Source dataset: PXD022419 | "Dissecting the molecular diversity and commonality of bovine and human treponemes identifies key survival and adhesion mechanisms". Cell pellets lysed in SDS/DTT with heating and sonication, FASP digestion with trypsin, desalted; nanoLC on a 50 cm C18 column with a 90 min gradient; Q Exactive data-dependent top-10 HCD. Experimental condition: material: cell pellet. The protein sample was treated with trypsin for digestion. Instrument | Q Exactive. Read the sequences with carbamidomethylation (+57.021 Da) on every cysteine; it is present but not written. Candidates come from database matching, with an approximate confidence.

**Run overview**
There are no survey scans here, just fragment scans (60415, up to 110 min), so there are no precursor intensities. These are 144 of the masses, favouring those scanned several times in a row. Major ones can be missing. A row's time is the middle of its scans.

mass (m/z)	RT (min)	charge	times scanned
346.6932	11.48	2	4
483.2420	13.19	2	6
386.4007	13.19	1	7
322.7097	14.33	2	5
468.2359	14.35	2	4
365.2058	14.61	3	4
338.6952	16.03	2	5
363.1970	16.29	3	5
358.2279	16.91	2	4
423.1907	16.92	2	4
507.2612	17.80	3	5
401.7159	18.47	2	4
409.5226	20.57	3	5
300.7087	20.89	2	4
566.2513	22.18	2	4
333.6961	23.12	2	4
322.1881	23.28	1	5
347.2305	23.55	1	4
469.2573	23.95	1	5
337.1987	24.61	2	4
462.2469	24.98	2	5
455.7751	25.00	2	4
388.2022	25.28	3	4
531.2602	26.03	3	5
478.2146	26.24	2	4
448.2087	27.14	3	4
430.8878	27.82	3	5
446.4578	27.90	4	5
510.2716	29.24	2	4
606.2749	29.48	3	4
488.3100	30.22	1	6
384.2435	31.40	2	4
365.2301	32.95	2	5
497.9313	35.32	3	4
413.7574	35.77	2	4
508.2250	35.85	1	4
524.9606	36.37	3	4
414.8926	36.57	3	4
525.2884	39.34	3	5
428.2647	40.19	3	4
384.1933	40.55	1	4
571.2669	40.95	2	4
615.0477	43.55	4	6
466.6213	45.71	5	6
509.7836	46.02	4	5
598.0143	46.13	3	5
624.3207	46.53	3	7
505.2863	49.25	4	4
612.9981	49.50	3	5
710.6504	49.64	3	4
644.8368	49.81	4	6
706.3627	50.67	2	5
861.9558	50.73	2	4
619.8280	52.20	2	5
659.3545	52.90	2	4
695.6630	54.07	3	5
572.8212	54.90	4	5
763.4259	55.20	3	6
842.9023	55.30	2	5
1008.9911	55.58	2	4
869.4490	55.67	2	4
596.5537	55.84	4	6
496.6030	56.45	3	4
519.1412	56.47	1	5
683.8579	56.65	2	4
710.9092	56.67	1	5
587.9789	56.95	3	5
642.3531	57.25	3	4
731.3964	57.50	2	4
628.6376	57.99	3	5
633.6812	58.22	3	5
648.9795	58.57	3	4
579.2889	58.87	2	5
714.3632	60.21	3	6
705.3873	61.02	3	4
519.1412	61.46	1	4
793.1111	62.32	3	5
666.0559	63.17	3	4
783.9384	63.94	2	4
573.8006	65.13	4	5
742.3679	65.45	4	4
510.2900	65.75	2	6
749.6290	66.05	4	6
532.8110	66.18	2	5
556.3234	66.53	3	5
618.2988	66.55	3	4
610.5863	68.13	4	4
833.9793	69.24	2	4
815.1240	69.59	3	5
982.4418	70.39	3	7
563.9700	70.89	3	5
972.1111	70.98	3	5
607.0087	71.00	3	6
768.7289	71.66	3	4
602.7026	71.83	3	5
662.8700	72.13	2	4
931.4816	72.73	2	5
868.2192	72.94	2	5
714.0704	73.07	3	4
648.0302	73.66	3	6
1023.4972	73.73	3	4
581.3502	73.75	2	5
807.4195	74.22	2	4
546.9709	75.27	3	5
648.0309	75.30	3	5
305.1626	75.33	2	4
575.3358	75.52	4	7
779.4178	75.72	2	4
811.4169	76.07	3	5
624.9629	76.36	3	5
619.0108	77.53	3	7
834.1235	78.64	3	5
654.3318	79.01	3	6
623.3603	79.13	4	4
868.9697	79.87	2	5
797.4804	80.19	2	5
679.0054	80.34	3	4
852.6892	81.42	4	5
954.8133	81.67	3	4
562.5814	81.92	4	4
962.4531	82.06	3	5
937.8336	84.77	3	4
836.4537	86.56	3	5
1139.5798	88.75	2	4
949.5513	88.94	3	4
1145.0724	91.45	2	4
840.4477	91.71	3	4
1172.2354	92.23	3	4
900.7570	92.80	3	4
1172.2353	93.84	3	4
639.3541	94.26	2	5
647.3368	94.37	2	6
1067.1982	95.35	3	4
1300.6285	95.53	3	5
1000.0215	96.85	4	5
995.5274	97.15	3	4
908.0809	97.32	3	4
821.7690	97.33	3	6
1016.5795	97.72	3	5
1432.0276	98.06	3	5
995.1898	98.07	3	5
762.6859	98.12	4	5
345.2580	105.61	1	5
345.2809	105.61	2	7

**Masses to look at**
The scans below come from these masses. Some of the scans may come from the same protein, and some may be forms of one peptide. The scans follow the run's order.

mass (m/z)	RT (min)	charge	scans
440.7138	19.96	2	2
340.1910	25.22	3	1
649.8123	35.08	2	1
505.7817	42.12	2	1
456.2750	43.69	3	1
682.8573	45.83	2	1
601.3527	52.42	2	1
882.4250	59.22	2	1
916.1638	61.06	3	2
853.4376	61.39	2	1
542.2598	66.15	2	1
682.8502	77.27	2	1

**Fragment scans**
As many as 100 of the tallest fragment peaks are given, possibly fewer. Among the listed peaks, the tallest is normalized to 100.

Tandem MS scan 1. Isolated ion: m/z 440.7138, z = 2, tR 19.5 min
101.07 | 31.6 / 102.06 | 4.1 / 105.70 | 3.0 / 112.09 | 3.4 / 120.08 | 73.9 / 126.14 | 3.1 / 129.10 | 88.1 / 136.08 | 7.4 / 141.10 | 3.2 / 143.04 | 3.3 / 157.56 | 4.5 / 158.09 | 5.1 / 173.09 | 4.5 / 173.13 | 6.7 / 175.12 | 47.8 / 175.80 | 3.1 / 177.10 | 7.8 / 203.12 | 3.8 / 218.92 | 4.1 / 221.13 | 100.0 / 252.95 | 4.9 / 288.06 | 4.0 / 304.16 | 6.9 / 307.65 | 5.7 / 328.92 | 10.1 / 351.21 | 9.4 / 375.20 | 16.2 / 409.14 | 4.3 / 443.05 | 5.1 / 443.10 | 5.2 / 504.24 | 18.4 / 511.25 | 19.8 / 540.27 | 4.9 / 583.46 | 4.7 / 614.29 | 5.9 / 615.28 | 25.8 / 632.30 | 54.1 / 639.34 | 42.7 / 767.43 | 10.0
Top candidate: TFQEAER, high, 99%
Fragment annotation: 101.07 imm(Q); 102.06 imm(E); 112.09 imm(R-NH3); 120.08 imm(F); 158.09 y1-NH3; 175.12 y1; 221.13 a2; 304.16 y2; 307.65 y5-H2O²⁺; 375.20 y3; 504.24 y4; 614.29 y5-H2O; 615.28 y5-NH3; 632.30 y5

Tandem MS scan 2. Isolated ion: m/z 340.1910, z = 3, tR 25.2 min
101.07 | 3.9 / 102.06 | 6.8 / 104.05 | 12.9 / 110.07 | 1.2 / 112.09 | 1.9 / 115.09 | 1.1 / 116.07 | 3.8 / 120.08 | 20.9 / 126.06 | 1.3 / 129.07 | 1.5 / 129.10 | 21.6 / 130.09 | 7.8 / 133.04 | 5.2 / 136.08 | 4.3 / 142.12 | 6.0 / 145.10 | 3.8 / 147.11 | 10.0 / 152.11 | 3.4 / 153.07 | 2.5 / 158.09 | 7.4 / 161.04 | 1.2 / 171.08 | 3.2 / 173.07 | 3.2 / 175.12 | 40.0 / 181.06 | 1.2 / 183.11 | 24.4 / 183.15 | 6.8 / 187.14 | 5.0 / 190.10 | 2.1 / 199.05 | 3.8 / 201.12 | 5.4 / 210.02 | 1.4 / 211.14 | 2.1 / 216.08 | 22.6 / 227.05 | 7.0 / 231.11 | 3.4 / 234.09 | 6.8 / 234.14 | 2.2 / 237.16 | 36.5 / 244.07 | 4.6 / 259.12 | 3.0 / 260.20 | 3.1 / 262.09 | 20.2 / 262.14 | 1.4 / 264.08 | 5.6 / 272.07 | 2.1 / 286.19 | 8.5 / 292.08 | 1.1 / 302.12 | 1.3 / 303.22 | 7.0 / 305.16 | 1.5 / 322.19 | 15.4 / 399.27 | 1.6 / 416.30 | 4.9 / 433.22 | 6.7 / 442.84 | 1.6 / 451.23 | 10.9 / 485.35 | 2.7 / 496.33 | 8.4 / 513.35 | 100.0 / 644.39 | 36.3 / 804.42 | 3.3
Top candidate: LTCMPIKR, high, 99%
Fragment annotation: 104.05 imm(M); 112.09 imm(R-NH3); 133.04 imm(C(cam)); 158.09 y1-NH3; 175.12 y1; 183.15 internal PI-CO; 187.14 a2; 211.14 internal PI; 234.09 internal TC-CO; 244.07 internal TC-H2O; 262.09 internal TC; 264.08 internal CM-CO; 286.19 y2-NH3; 292.08 internal CM; 303.22 y2; 399.27 y3-NH3; 416.30 y3; 496.33 y4-NH3; 513.35 y4; 644.39 y5; 804.42 y6

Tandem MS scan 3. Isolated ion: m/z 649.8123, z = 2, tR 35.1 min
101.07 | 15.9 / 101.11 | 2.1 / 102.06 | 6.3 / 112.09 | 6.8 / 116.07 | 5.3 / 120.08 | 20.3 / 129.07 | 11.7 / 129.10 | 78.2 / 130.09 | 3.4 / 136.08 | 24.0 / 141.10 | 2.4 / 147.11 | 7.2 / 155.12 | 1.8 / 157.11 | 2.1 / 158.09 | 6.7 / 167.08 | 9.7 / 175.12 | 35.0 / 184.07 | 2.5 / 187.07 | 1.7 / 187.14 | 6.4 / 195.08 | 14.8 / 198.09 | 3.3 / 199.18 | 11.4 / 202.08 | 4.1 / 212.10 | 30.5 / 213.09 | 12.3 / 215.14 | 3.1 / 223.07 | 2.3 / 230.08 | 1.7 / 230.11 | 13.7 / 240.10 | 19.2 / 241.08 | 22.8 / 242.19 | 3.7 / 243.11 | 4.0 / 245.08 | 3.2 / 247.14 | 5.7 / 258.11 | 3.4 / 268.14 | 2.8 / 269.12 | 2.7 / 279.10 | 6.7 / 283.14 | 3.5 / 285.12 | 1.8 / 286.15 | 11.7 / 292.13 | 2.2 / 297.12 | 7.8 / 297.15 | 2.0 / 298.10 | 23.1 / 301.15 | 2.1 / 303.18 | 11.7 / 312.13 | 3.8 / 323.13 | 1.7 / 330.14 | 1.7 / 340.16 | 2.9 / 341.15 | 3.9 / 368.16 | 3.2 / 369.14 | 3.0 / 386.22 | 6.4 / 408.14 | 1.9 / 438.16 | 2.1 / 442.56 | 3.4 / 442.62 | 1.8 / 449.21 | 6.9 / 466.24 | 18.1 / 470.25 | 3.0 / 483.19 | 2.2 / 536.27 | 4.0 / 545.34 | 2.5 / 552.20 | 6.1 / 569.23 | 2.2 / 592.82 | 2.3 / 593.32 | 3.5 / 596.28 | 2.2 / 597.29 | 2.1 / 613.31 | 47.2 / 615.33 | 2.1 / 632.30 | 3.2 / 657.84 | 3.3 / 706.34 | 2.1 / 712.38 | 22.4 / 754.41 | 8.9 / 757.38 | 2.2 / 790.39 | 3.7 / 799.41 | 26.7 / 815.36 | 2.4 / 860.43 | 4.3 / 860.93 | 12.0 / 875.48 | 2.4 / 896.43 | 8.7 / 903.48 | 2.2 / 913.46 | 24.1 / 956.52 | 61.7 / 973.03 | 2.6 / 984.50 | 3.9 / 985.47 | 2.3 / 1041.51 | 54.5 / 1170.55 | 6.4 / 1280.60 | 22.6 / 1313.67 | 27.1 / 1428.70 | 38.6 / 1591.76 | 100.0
Top candidate: QEGANSVFYQR, high, 99%
Fragment annotation: 101.07 a1; 102.06 imm(E); 112.09 imm(R-NH3); 120.08 imm(F); 129.07 internal GA; 136.08 imm(Y); 157.11 y1-H2O; 158.09 y1-NH3; 175.12 y1; 184.07 internal NS-H2O; 187.07 internal EG; 202.08 internal NS; 230.11 a2; 240.10 b2-H2O; 241.08 b2-NH3; 243.11 internal GAN; 247.14 internal VF; 258.11 b2; 283.14 internal NSV-H2O; 286.15 y2-NH3; 292.13 internal YQ; 297.12 b3-H2O; 298.10 b3-NH3; 301.15 internal NSV; 303.18 y2; 330.14 internal GANS; 368.16 b4-H2O; 369.14 b4-NH3; 449.21 y3-NH3; 466.24 y3; 483.19 b5-NH3; 569.23 b6-H2O; 596.28 y4-NH3; 613.31 y4; 712.38 y5; 799.41 y6; 896.43 y7-NH3; 913.46 y7; 984.50 y8; 1041.51 y9; 1170.55 y10

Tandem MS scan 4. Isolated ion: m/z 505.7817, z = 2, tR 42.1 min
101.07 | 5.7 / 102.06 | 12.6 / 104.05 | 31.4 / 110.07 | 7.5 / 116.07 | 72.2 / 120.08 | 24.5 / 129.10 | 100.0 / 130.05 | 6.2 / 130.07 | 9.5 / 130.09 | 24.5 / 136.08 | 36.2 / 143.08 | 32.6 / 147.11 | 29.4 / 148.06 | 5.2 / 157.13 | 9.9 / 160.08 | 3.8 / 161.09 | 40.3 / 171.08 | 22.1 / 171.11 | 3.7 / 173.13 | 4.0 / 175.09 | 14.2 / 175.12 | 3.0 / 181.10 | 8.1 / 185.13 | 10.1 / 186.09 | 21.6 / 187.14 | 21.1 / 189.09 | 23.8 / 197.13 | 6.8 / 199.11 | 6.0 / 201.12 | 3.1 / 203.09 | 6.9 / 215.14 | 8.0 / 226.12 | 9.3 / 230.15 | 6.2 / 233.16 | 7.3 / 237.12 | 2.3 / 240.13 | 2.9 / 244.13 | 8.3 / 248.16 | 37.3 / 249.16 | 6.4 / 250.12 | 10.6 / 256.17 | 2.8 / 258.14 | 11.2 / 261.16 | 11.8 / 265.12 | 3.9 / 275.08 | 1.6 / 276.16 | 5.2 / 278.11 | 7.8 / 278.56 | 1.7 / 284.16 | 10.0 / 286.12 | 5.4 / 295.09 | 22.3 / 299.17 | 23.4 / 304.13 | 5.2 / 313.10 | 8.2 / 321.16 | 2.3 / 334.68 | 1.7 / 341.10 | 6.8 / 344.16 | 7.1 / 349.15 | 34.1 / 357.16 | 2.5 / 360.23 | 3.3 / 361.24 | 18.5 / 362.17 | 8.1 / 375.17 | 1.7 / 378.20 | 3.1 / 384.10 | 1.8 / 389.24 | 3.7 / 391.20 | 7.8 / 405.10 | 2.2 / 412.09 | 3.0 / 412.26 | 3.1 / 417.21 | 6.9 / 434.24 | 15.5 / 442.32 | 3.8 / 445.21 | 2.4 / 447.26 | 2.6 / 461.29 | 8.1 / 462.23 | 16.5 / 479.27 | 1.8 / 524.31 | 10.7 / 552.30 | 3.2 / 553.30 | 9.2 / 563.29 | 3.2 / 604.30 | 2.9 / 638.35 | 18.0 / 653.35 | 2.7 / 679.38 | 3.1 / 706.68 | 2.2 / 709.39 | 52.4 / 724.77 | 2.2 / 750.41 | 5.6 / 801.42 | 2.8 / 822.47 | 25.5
Top candidate: STLANYLTK, high, 99%
Fragment annotation: 129.10 y1-H2O; 130.09 y1-NH3; 136.08 imm(Y); 147.11 y1; 161.09 a2; 171.08 b2-H2O; 189.09 b2; 230.15 y2-H2O; 248.16 y2; 284.16 b3-H2O; 299.17 internal LAN; 349.15 internal ANY; 361.24 y3; 378.20 internal YLT; 391.20 internal NYL; 462.23 internal LANY; 524.31 y4; 638.35 y5; 709.39 y6; 822.47 y7

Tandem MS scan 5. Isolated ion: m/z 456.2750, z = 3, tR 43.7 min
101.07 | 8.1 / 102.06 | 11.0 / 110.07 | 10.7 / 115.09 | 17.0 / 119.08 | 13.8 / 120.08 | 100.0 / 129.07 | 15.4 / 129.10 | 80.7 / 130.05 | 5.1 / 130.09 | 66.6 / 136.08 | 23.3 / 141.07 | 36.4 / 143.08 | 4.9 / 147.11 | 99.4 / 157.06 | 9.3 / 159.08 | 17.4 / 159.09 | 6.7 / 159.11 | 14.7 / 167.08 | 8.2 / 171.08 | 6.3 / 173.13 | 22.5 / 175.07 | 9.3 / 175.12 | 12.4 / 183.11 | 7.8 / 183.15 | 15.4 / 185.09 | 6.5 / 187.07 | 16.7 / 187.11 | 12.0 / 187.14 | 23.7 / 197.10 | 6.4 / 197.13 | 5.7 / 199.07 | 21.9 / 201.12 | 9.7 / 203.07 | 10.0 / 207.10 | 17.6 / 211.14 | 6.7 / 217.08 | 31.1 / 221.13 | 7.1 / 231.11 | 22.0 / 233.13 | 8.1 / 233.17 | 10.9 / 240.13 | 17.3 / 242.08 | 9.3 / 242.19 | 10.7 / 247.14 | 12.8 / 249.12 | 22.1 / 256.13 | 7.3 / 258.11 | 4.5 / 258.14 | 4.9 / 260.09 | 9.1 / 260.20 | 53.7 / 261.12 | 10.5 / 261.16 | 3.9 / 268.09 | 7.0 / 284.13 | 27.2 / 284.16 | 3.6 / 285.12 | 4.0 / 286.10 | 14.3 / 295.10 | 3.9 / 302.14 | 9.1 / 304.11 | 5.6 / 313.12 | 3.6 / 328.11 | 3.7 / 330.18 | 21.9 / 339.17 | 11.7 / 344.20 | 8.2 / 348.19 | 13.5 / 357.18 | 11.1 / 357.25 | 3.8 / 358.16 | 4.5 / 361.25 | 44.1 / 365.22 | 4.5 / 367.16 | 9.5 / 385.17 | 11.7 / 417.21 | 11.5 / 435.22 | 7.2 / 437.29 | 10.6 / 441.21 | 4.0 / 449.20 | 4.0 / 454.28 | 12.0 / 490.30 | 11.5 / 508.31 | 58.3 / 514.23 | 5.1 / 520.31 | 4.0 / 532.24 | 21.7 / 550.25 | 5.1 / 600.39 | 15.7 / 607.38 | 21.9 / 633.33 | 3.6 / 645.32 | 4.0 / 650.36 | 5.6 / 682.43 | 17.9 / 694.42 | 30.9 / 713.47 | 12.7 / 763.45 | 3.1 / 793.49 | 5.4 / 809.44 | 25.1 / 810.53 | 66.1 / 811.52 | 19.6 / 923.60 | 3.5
Top candidate: ADGSIIPLSRPLK, high, 98%
Fragment annotation: 129.10 y1-H2O; 130.09 y1-NH3; 147.11 y1; 159.08 a2; 187.07 b2; 240.13 internal GSI-H2O; 242.08 internal DGS-H2O; 242.19 y2-H2O; 258.14 internal GSI; 260.09 internal DGS; 260.20 y2; 313.12 b4-H2O; 357.25 y3; 454.28 internal PLSR; 600.39 y5; 713.47 y6; 793.49 y7-NH3; 810.53 y7; 923.60 y8
Further peaks fit a co-eluting peptide: TDSVFTIK/2 at m/z 455.75, with 217.08 b2; 304.11 b3; 361.25 y3; 508.31 y4; 550.25 b5; 607.38 y5; 694.42 y6; 809.44 y7

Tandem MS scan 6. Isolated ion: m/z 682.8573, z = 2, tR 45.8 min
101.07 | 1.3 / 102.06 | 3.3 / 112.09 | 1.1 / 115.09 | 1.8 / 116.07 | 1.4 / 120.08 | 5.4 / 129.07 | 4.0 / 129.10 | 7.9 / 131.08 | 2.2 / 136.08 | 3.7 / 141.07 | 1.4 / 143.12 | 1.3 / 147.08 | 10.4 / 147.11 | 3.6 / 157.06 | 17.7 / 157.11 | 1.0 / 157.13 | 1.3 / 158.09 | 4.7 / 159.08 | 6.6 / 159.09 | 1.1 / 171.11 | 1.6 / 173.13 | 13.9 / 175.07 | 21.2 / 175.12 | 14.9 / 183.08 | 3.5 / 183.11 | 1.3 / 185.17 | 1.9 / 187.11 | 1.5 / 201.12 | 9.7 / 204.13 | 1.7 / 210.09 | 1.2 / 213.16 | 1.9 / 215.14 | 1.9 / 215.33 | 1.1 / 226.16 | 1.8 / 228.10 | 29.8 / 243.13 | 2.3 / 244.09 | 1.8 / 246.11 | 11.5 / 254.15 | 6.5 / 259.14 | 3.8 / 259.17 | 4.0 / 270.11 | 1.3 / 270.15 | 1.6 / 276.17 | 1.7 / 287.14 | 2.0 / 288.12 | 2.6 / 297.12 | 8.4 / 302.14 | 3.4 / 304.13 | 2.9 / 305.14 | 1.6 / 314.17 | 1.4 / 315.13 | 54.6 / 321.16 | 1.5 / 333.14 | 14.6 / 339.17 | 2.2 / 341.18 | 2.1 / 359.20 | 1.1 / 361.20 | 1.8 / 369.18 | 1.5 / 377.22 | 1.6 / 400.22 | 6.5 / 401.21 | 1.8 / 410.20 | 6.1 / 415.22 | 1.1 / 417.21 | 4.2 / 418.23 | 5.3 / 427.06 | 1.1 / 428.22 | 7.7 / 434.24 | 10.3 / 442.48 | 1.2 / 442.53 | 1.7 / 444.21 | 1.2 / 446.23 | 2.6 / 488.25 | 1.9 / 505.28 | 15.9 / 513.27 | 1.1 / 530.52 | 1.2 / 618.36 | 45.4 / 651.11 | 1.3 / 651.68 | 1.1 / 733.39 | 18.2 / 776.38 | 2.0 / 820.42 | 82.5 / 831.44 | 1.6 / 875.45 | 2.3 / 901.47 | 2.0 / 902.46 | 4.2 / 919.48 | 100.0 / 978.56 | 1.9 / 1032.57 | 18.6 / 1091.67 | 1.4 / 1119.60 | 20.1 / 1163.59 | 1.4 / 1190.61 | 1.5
Top candidate: SSASIVSDIAGTTR, high, 99%
Fragment annotation: 101.07 internal AG-CO; 112.09 imm(R-NH3); 129.07 internal AG; 131.08 internal SA-CO; 141.07 internal SA-H2O; 147.08 a2; 157.06 b2-H2O; 157.11 y1-H2O; 158.09 y1-NH3; 159.08 internal SA; 173.13 internal SI-CO; 175.07 b2; 175.12 y1; 183.11 internal SI-H2O; 185.17 internal IV-CO; 187.11 internal VS; 201.12 internal SI; 213.16 internal IV; 228.10 b3-H2O; 246.11 b3; 259.14 y2-NH3; 276.17 y2; 302.14 internal VSD; 305.14 a4; 315.13 b4-H2O; 333.14 b4; 359.20 internal SASI; 377.22 y3; 415.22 internal IVSD; 417.21 y4-NH3; 418.23 a5; 428.22 b5-H2O; 434.24 y4; 446.23 b5; 488.25 y5-NH3; 505.28 y5; 618.36 y6; 733.39 y7; 820.42 y8; 901.47 y9-H2O; 902.46 y9-NH3; 919.48 y9; 1032.57 y10; 1119.60 y11

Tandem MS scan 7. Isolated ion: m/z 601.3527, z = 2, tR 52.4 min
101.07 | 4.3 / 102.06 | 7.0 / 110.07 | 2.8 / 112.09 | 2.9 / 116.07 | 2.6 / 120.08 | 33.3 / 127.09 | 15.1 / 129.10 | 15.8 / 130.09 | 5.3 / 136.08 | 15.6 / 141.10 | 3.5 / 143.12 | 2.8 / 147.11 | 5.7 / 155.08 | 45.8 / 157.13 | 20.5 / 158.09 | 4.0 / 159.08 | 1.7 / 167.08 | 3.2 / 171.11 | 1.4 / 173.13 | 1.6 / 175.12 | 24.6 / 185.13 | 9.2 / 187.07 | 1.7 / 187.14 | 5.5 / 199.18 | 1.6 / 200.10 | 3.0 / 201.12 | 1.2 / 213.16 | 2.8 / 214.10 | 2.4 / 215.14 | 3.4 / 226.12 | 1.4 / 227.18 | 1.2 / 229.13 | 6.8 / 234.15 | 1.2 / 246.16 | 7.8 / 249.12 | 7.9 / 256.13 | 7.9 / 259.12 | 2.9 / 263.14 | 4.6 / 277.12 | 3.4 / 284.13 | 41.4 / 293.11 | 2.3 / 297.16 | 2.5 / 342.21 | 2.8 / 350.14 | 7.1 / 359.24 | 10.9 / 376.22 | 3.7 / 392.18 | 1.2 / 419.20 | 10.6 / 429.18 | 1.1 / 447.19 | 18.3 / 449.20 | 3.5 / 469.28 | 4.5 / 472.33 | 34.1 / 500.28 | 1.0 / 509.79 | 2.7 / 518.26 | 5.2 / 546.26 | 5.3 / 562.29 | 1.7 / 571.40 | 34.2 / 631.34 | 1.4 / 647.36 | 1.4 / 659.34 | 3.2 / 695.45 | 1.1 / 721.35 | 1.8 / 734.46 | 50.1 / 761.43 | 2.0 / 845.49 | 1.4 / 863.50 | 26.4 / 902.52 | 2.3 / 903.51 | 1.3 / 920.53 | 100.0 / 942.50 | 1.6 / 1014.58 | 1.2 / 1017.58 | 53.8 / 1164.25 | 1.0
Top candidate: LAPGEYVLIAR, high, 99%
Fragment annotation: 102.06 imm(E); 112.09 imm(R-NH3); 127.09 internal PG-CO; 136.08 imm(Y); 155.08 internal PG; 157.13 a2; 158.09 y1-NH3; 159.08 internal GE-CO; 175.12 y1; 185.13 b2; 187.07 internal GE; 199.18 internal LI-CO; 213.16 internal VL; 226.12 internal APG; 227.18 internal LI; 229.13 y2-NH3; 246.16 y2; 263.14 internal YV; 284.13 internal PGE; 293.11 internal EY; 342.21 y3-NH3; 350.14 internal GEY; 359.24 y3; 376.22 internal YVL; 392.18 internal EYV; 447.19 internal PGEY; 449.20 internal GEYV; 472.33 y4; 500.28 y9-H2O²⁺; 546.26 internal PGEYV; 571.40 y5; 659.34 internal PGEYVL; 734.46 y6; 845.49 y7-H2O; 863.50 y7; 902.52 y8-H2O; 920.53 y8; 1017.58 y9

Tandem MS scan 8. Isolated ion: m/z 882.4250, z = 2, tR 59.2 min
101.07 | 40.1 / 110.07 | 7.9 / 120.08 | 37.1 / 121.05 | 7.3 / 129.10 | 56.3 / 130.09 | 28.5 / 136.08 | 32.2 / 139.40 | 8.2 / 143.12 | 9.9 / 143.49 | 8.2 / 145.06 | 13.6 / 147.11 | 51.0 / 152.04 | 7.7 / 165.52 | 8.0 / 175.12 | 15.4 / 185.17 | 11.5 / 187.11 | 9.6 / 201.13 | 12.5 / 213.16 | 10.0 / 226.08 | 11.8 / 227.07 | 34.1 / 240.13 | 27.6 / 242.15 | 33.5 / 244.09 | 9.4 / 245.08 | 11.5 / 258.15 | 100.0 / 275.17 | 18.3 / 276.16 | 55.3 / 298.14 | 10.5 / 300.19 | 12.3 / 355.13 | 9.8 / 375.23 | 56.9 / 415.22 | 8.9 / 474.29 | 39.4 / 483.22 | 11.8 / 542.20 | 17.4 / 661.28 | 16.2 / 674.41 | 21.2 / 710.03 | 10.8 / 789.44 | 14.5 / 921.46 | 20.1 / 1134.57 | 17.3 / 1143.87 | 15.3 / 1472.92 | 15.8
Top candidate: SGLQDEDVMDSLVVEK, high, 99%
Fragment annotation: 101.07 imm(Q); 129.10 y1-H2O; 130.09 y1-NH3; 145.06 b2; 147.11 y1; 185.17 internal LV-CO; 201.13 internal SL; 213.16 internal LV; 227.07 internal DE-H2O; 240.13 b3-H2O; 242.15 internal LQ; 244.09 internal QD; 245.08 internal DE; 258.15 b3; 276.16 y2; 300.19 internal SLV; 375.23 y3; 474.29 y4; 483.22 b5-H2O; 674.41 y6; 789.44 y7; 1134.57 y10

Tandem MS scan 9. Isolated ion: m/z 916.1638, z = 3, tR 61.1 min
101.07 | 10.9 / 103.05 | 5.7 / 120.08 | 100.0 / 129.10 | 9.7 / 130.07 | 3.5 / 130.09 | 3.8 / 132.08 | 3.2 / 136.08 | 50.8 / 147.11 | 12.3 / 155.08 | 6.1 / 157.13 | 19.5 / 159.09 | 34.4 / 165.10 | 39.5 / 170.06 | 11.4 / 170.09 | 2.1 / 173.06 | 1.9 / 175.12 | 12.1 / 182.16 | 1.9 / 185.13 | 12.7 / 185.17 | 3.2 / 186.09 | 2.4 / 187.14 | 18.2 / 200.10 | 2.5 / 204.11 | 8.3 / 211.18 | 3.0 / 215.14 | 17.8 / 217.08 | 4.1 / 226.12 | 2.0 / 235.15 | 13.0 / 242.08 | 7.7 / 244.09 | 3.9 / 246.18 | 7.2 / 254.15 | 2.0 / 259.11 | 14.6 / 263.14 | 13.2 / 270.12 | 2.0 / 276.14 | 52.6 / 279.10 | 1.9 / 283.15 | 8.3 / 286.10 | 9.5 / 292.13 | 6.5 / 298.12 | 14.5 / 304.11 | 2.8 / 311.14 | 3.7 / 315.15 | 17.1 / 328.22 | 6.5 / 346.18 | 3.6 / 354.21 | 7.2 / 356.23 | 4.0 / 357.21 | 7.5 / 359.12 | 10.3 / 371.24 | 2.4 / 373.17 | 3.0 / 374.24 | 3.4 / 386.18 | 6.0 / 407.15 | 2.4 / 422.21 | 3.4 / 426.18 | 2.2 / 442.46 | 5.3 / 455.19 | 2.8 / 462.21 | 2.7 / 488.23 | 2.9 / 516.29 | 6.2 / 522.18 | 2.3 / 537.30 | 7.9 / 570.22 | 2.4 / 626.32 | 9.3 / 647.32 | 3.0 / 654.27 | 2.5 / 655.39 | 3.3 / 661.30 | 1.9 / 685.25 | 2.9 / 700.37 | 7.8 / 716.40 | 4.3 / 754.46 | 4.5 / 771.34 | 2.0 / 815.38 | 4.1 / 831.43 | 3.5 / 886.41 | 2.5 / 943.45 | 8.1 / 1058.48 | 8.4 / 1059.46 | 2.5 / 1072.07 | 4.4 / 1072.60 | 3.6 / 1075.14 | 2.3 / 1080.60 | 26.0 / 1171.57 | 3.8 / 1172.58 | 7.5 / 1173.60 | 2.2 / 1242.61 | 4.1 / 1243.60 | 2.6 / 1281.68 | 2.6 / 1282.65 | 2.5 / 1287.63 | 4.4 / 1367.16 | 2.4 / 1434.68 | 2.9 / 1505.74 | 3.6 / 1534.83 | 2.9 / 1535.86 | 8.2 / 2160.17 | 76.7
Top candidate: AITDSVPGVTRDPIEEQAIVNGLPVR, low, 50%
Fragment annotation: 101.07 imm(Q); 157.13 a2; 175.12 y1; 185.13 b2; 354.21 y3-NH3; 371.24 y3; 488.23 b5; 655.39 y6; 754.46 y7; 1072.07 y20-NH3²⁺; 1080.60 y20²⁺; 1281.68 y24²⁺; 1534.83 y14; 2160.17 y20
Further peaks fit a co-eluting peptide: FQWQAIDGADYYQVK/2 at m/z 916.44, with 147.11 y1; 246.18 y2; 276.14 b2; 374.24 y3; 462.21 b3; 537.30 y4; 700.37 y5; 943.45 y8; 1058.48 y9; 1171.57 y10

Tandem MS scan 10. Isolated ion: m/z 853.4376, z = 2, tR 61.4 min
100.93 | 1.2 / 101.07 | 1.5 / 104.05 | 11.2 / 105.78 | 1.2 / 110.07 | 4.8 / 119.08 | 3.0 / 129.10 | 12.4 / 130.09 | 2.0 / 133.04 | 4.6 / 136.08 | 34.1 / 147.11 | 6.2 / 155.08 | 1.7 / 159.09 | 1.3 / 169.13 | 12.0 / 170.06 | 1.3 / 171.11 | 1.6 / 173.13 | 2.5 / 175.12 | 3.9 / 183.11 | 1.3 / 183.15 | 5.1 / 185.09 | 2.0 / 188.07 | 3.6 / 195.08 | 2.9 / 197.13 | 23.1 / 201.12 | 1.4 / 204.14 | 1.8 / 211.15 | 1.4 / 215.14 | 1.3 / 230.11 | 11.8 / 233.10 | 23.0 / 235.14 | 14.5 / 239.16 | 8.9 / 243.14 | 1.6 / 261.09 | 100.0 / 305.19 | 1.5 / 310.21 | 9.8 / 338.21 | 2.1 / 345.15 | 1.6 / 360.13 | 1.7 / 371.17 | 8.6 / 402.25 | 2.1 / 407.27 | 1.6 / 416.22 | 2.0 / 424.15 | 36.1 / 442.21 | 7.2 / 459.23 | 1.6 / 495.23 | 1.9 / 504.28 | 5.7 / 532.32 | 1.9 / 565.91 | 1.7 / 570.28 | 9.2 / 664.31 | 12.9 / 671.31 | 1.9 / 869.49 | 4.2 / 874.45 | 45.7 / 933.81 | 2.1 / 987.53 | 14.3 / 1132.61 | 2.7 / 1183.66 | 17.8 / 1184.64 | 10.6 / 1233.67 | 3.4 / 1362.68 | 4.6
Top candidate: MEYVPVLPICAQTGK, high, 99%
Fragment annotation: 101.07 imm(Q); 104.05 imm(M); 129.10 y1-H2O; 130.09 y1-NH3; 133.04 imm(C(cam)); 136.08 imm(Y); 147.11 y1; 169.13 internal VP-CO; 183.15 internal LP-CO; 197.13 internal VP; 204.14 y2; 211.15 internal LP; 230.11 internal QT; 233.10 a2; 261.09 b2; 305.19 y3; 310.21 internal PVL; 360.13 internal CAQ; 371.17 internal PIC; 407.27 internal PVLP; 416.22 y4-NH3; 424.15 b3; 442.21 internal PICA; 504.28 y5; 570.28 internal PICAQ; 664.31 y6; 874.45 y8; 987.53 y9; 1183.66 y11

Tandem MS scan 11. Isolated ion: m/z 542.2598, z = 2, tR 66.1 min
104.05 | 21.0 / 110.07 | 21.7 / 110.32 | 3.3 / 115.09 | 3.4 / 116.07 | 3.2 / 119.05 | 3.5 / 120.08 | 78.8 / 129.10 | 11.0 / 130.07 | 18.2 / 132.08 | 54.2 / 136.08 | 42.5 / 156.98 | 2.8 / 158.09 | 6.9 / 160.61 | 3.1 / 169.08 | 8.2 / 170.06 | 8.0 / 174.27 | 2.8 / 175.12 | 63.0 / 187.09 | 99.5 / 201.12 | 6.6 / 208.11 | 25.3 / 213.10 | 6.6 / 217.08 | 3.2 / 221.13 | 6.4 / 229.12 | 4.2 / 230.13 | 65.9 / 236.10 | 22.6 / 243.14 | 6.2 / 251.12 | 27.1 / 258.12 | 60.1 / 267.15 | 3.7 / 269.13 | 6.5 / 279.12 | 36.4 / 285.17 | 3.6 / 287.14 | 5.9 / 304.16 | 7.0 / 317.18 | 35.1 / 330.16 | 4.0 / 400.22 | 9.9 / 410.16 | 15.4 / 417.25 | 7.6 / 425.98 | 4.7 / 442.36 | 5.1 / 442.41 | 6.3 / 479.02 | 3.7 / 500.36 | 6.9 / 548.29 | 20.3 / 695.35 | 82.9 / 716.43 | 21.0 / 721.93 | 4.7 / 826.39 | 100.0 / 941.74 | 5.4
Top candidate: AWMFMLER, high, 99%
Fragment annotation: 104.05 imm(M); 120.08 imm(F); 158.09 y1-NH3; 175.12 y1; 230.13 a2; 243.14 internal LE; 251.12 internal MF-CO; 258.12 b2; 279.12 internal MF; 287.14 y2-NH3; 304.16 y2; 400.22 y3-NH3; 410.16 internal MFM; 417.25 y3; 548.29 y4; 695.35 y5; 826.39 y6

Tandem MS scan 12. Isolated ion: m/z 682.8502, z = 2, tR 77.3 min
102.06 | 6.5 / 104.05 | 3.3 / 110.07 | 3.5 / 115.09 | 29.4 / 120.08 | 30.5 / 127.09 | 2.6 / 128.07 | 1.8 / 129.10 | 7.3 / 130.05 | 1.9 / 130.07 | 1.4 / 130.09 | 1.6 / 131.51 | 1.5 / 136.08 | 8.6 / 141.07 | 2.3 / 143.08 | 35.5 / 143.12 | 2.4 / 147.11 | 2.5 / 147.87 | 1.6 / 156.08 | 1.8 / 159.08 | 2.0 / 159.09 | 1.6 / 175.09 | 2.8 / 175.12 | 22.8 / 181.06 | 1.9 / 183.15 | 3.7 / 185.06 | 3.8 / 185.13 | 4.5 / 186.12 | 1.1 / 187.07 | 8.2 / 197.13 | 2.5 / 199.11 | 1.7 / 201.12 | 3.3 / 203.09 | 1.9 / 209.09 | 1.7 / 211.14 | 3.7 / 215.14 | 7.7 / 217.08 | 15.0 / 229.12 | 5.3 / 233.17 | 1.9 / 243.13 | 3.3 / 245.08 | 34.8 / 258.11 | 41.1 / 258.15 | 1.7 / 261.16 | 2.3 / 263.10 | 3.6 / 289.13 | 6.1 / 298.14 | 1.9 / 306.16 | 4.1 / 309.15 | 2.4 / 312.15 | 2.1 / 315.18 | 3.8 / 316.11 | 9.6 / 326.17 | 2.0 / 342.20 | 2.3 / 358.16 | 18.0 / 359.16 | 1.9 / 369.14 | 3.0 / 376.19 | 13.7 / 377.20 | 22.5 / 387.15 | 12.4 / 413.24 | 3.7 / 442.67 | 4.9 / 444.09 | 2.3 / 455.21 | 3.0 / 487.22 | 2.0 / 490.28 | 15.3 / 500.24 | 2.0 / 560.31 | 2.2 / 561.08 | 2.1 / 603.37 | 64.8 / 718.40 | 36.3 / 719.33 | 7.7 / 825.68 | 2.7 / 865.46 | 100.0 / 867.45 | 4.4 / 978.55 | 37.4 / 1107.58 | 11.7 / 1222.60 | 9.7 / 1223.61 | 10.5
Top candidate: AADELFDLLAMR, high, 99%
Fragment annotation: 102.06 imm(E); 104.05 imm(M); 115.09 a2; 120.08 imm(F); 143.08 b2; 159.08 internal AD-CO; 175.09 internal AM-CO; 175.12 y1; 185.13 internal LA; 187.07 internal AD; 201.12 internal DL-CO; 203.09 internal AM; 215.14 internal EL-CO; 217.08 internal DE-CO; 229.12 internal DL; 233.17 internal LF-CO; 243.13 internal EL; 245.08 internal DE; 258.11 b3; 261.16 internal LF; 263.10 internal FD; 289.13 y2-NH3; 306.16 y2; 316.11 internal ADE; 342.20 internal DLL; 358.16 internal DEL; 359.16 a4; 369.14 b4-H2O; 376.19 internal LFD; 377.20 y3; 387.15 b4; 413.24 internal DLLA; 490.28 y4; 500.24 b5; 603.37 y5; 718.40 y6; 865.46 y7; 978.55 y8; 1107.58 y9

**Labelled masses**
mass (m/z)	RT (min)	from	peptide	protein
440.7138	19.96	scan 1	TFQEAER	der
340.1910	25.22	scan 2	LTCMPIKR	Uncharacterized protein (A0AAE6IU15)
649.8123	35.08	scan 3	QEGANSVFYQR	Uncharacterized protein (A0AAE6IU15)
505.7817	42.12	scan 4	STLANYLTK	der
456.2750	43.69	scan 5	ADGSIIPLSRPLK	Bifunctional (P)ppGpp synthetase/guanosine-3',5'-bis(Diphosphate) 3'-pyrophosphohydrolase (A0AAE6IV81)
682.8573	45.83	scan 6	SSASIVSDIAGTTR	der
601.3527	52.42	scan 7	LAPGEYVLIAR	Uncharacterized protein (A0AAE6IU15)
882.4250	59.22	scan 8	SGLQDEDVMDSLVVEK	der
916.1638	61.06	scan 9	AITDSVPGVTRDPIEEQAIVNGLPVR (uncertain)	der, if the peptide is right
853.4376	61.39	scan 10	MEYVPVLPICAQTGK	der
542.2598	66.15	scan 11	AWMFMLER	Bifunctional (P)ppGpp synthetase/guanosine-3',5'-bis(Diphosphate) 3'-pyrophosphohydrolase (A0AAE6IV81)
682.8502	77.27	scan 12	AADELFDLLAMR	Bifunctional (P)ppGpp synthetase/guanosine-3',5'-bis(Diphosphate) 3'-pyrophosphohydrolase (A0AAE6IV81)

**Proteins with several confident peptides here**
- Scans 1, 4, 6, 8 and 10: 5 peptides of GTPase Der (der, A0A0B7GW83, Treponema phagedenis). These scans cover residues 91-106, 221-243, 337-343 and 352-366 of its 476 residues. Scan 9 may belong here too.
- Scans 2, 3 and 7: 3 peptides of Uncharacterized protein (FUT82_09705, A0AAE6IU15, Treponema phagedenis). These scans cover residues 56-66, 211-221 and 277-284 of its 411 residues.
- Scans 5, 11 and 12: 3 peptides of Bifunctional (P)ppGpp synthetase/guanosine-3',5'-bis(Diphosphate) 3'-pyrophosphohydrolase (FUT82_13600, A0AAE6IV81, Treponema phagedenis). These scans cover residues 33-40, 260-271 and 432-444 of its 597 residues.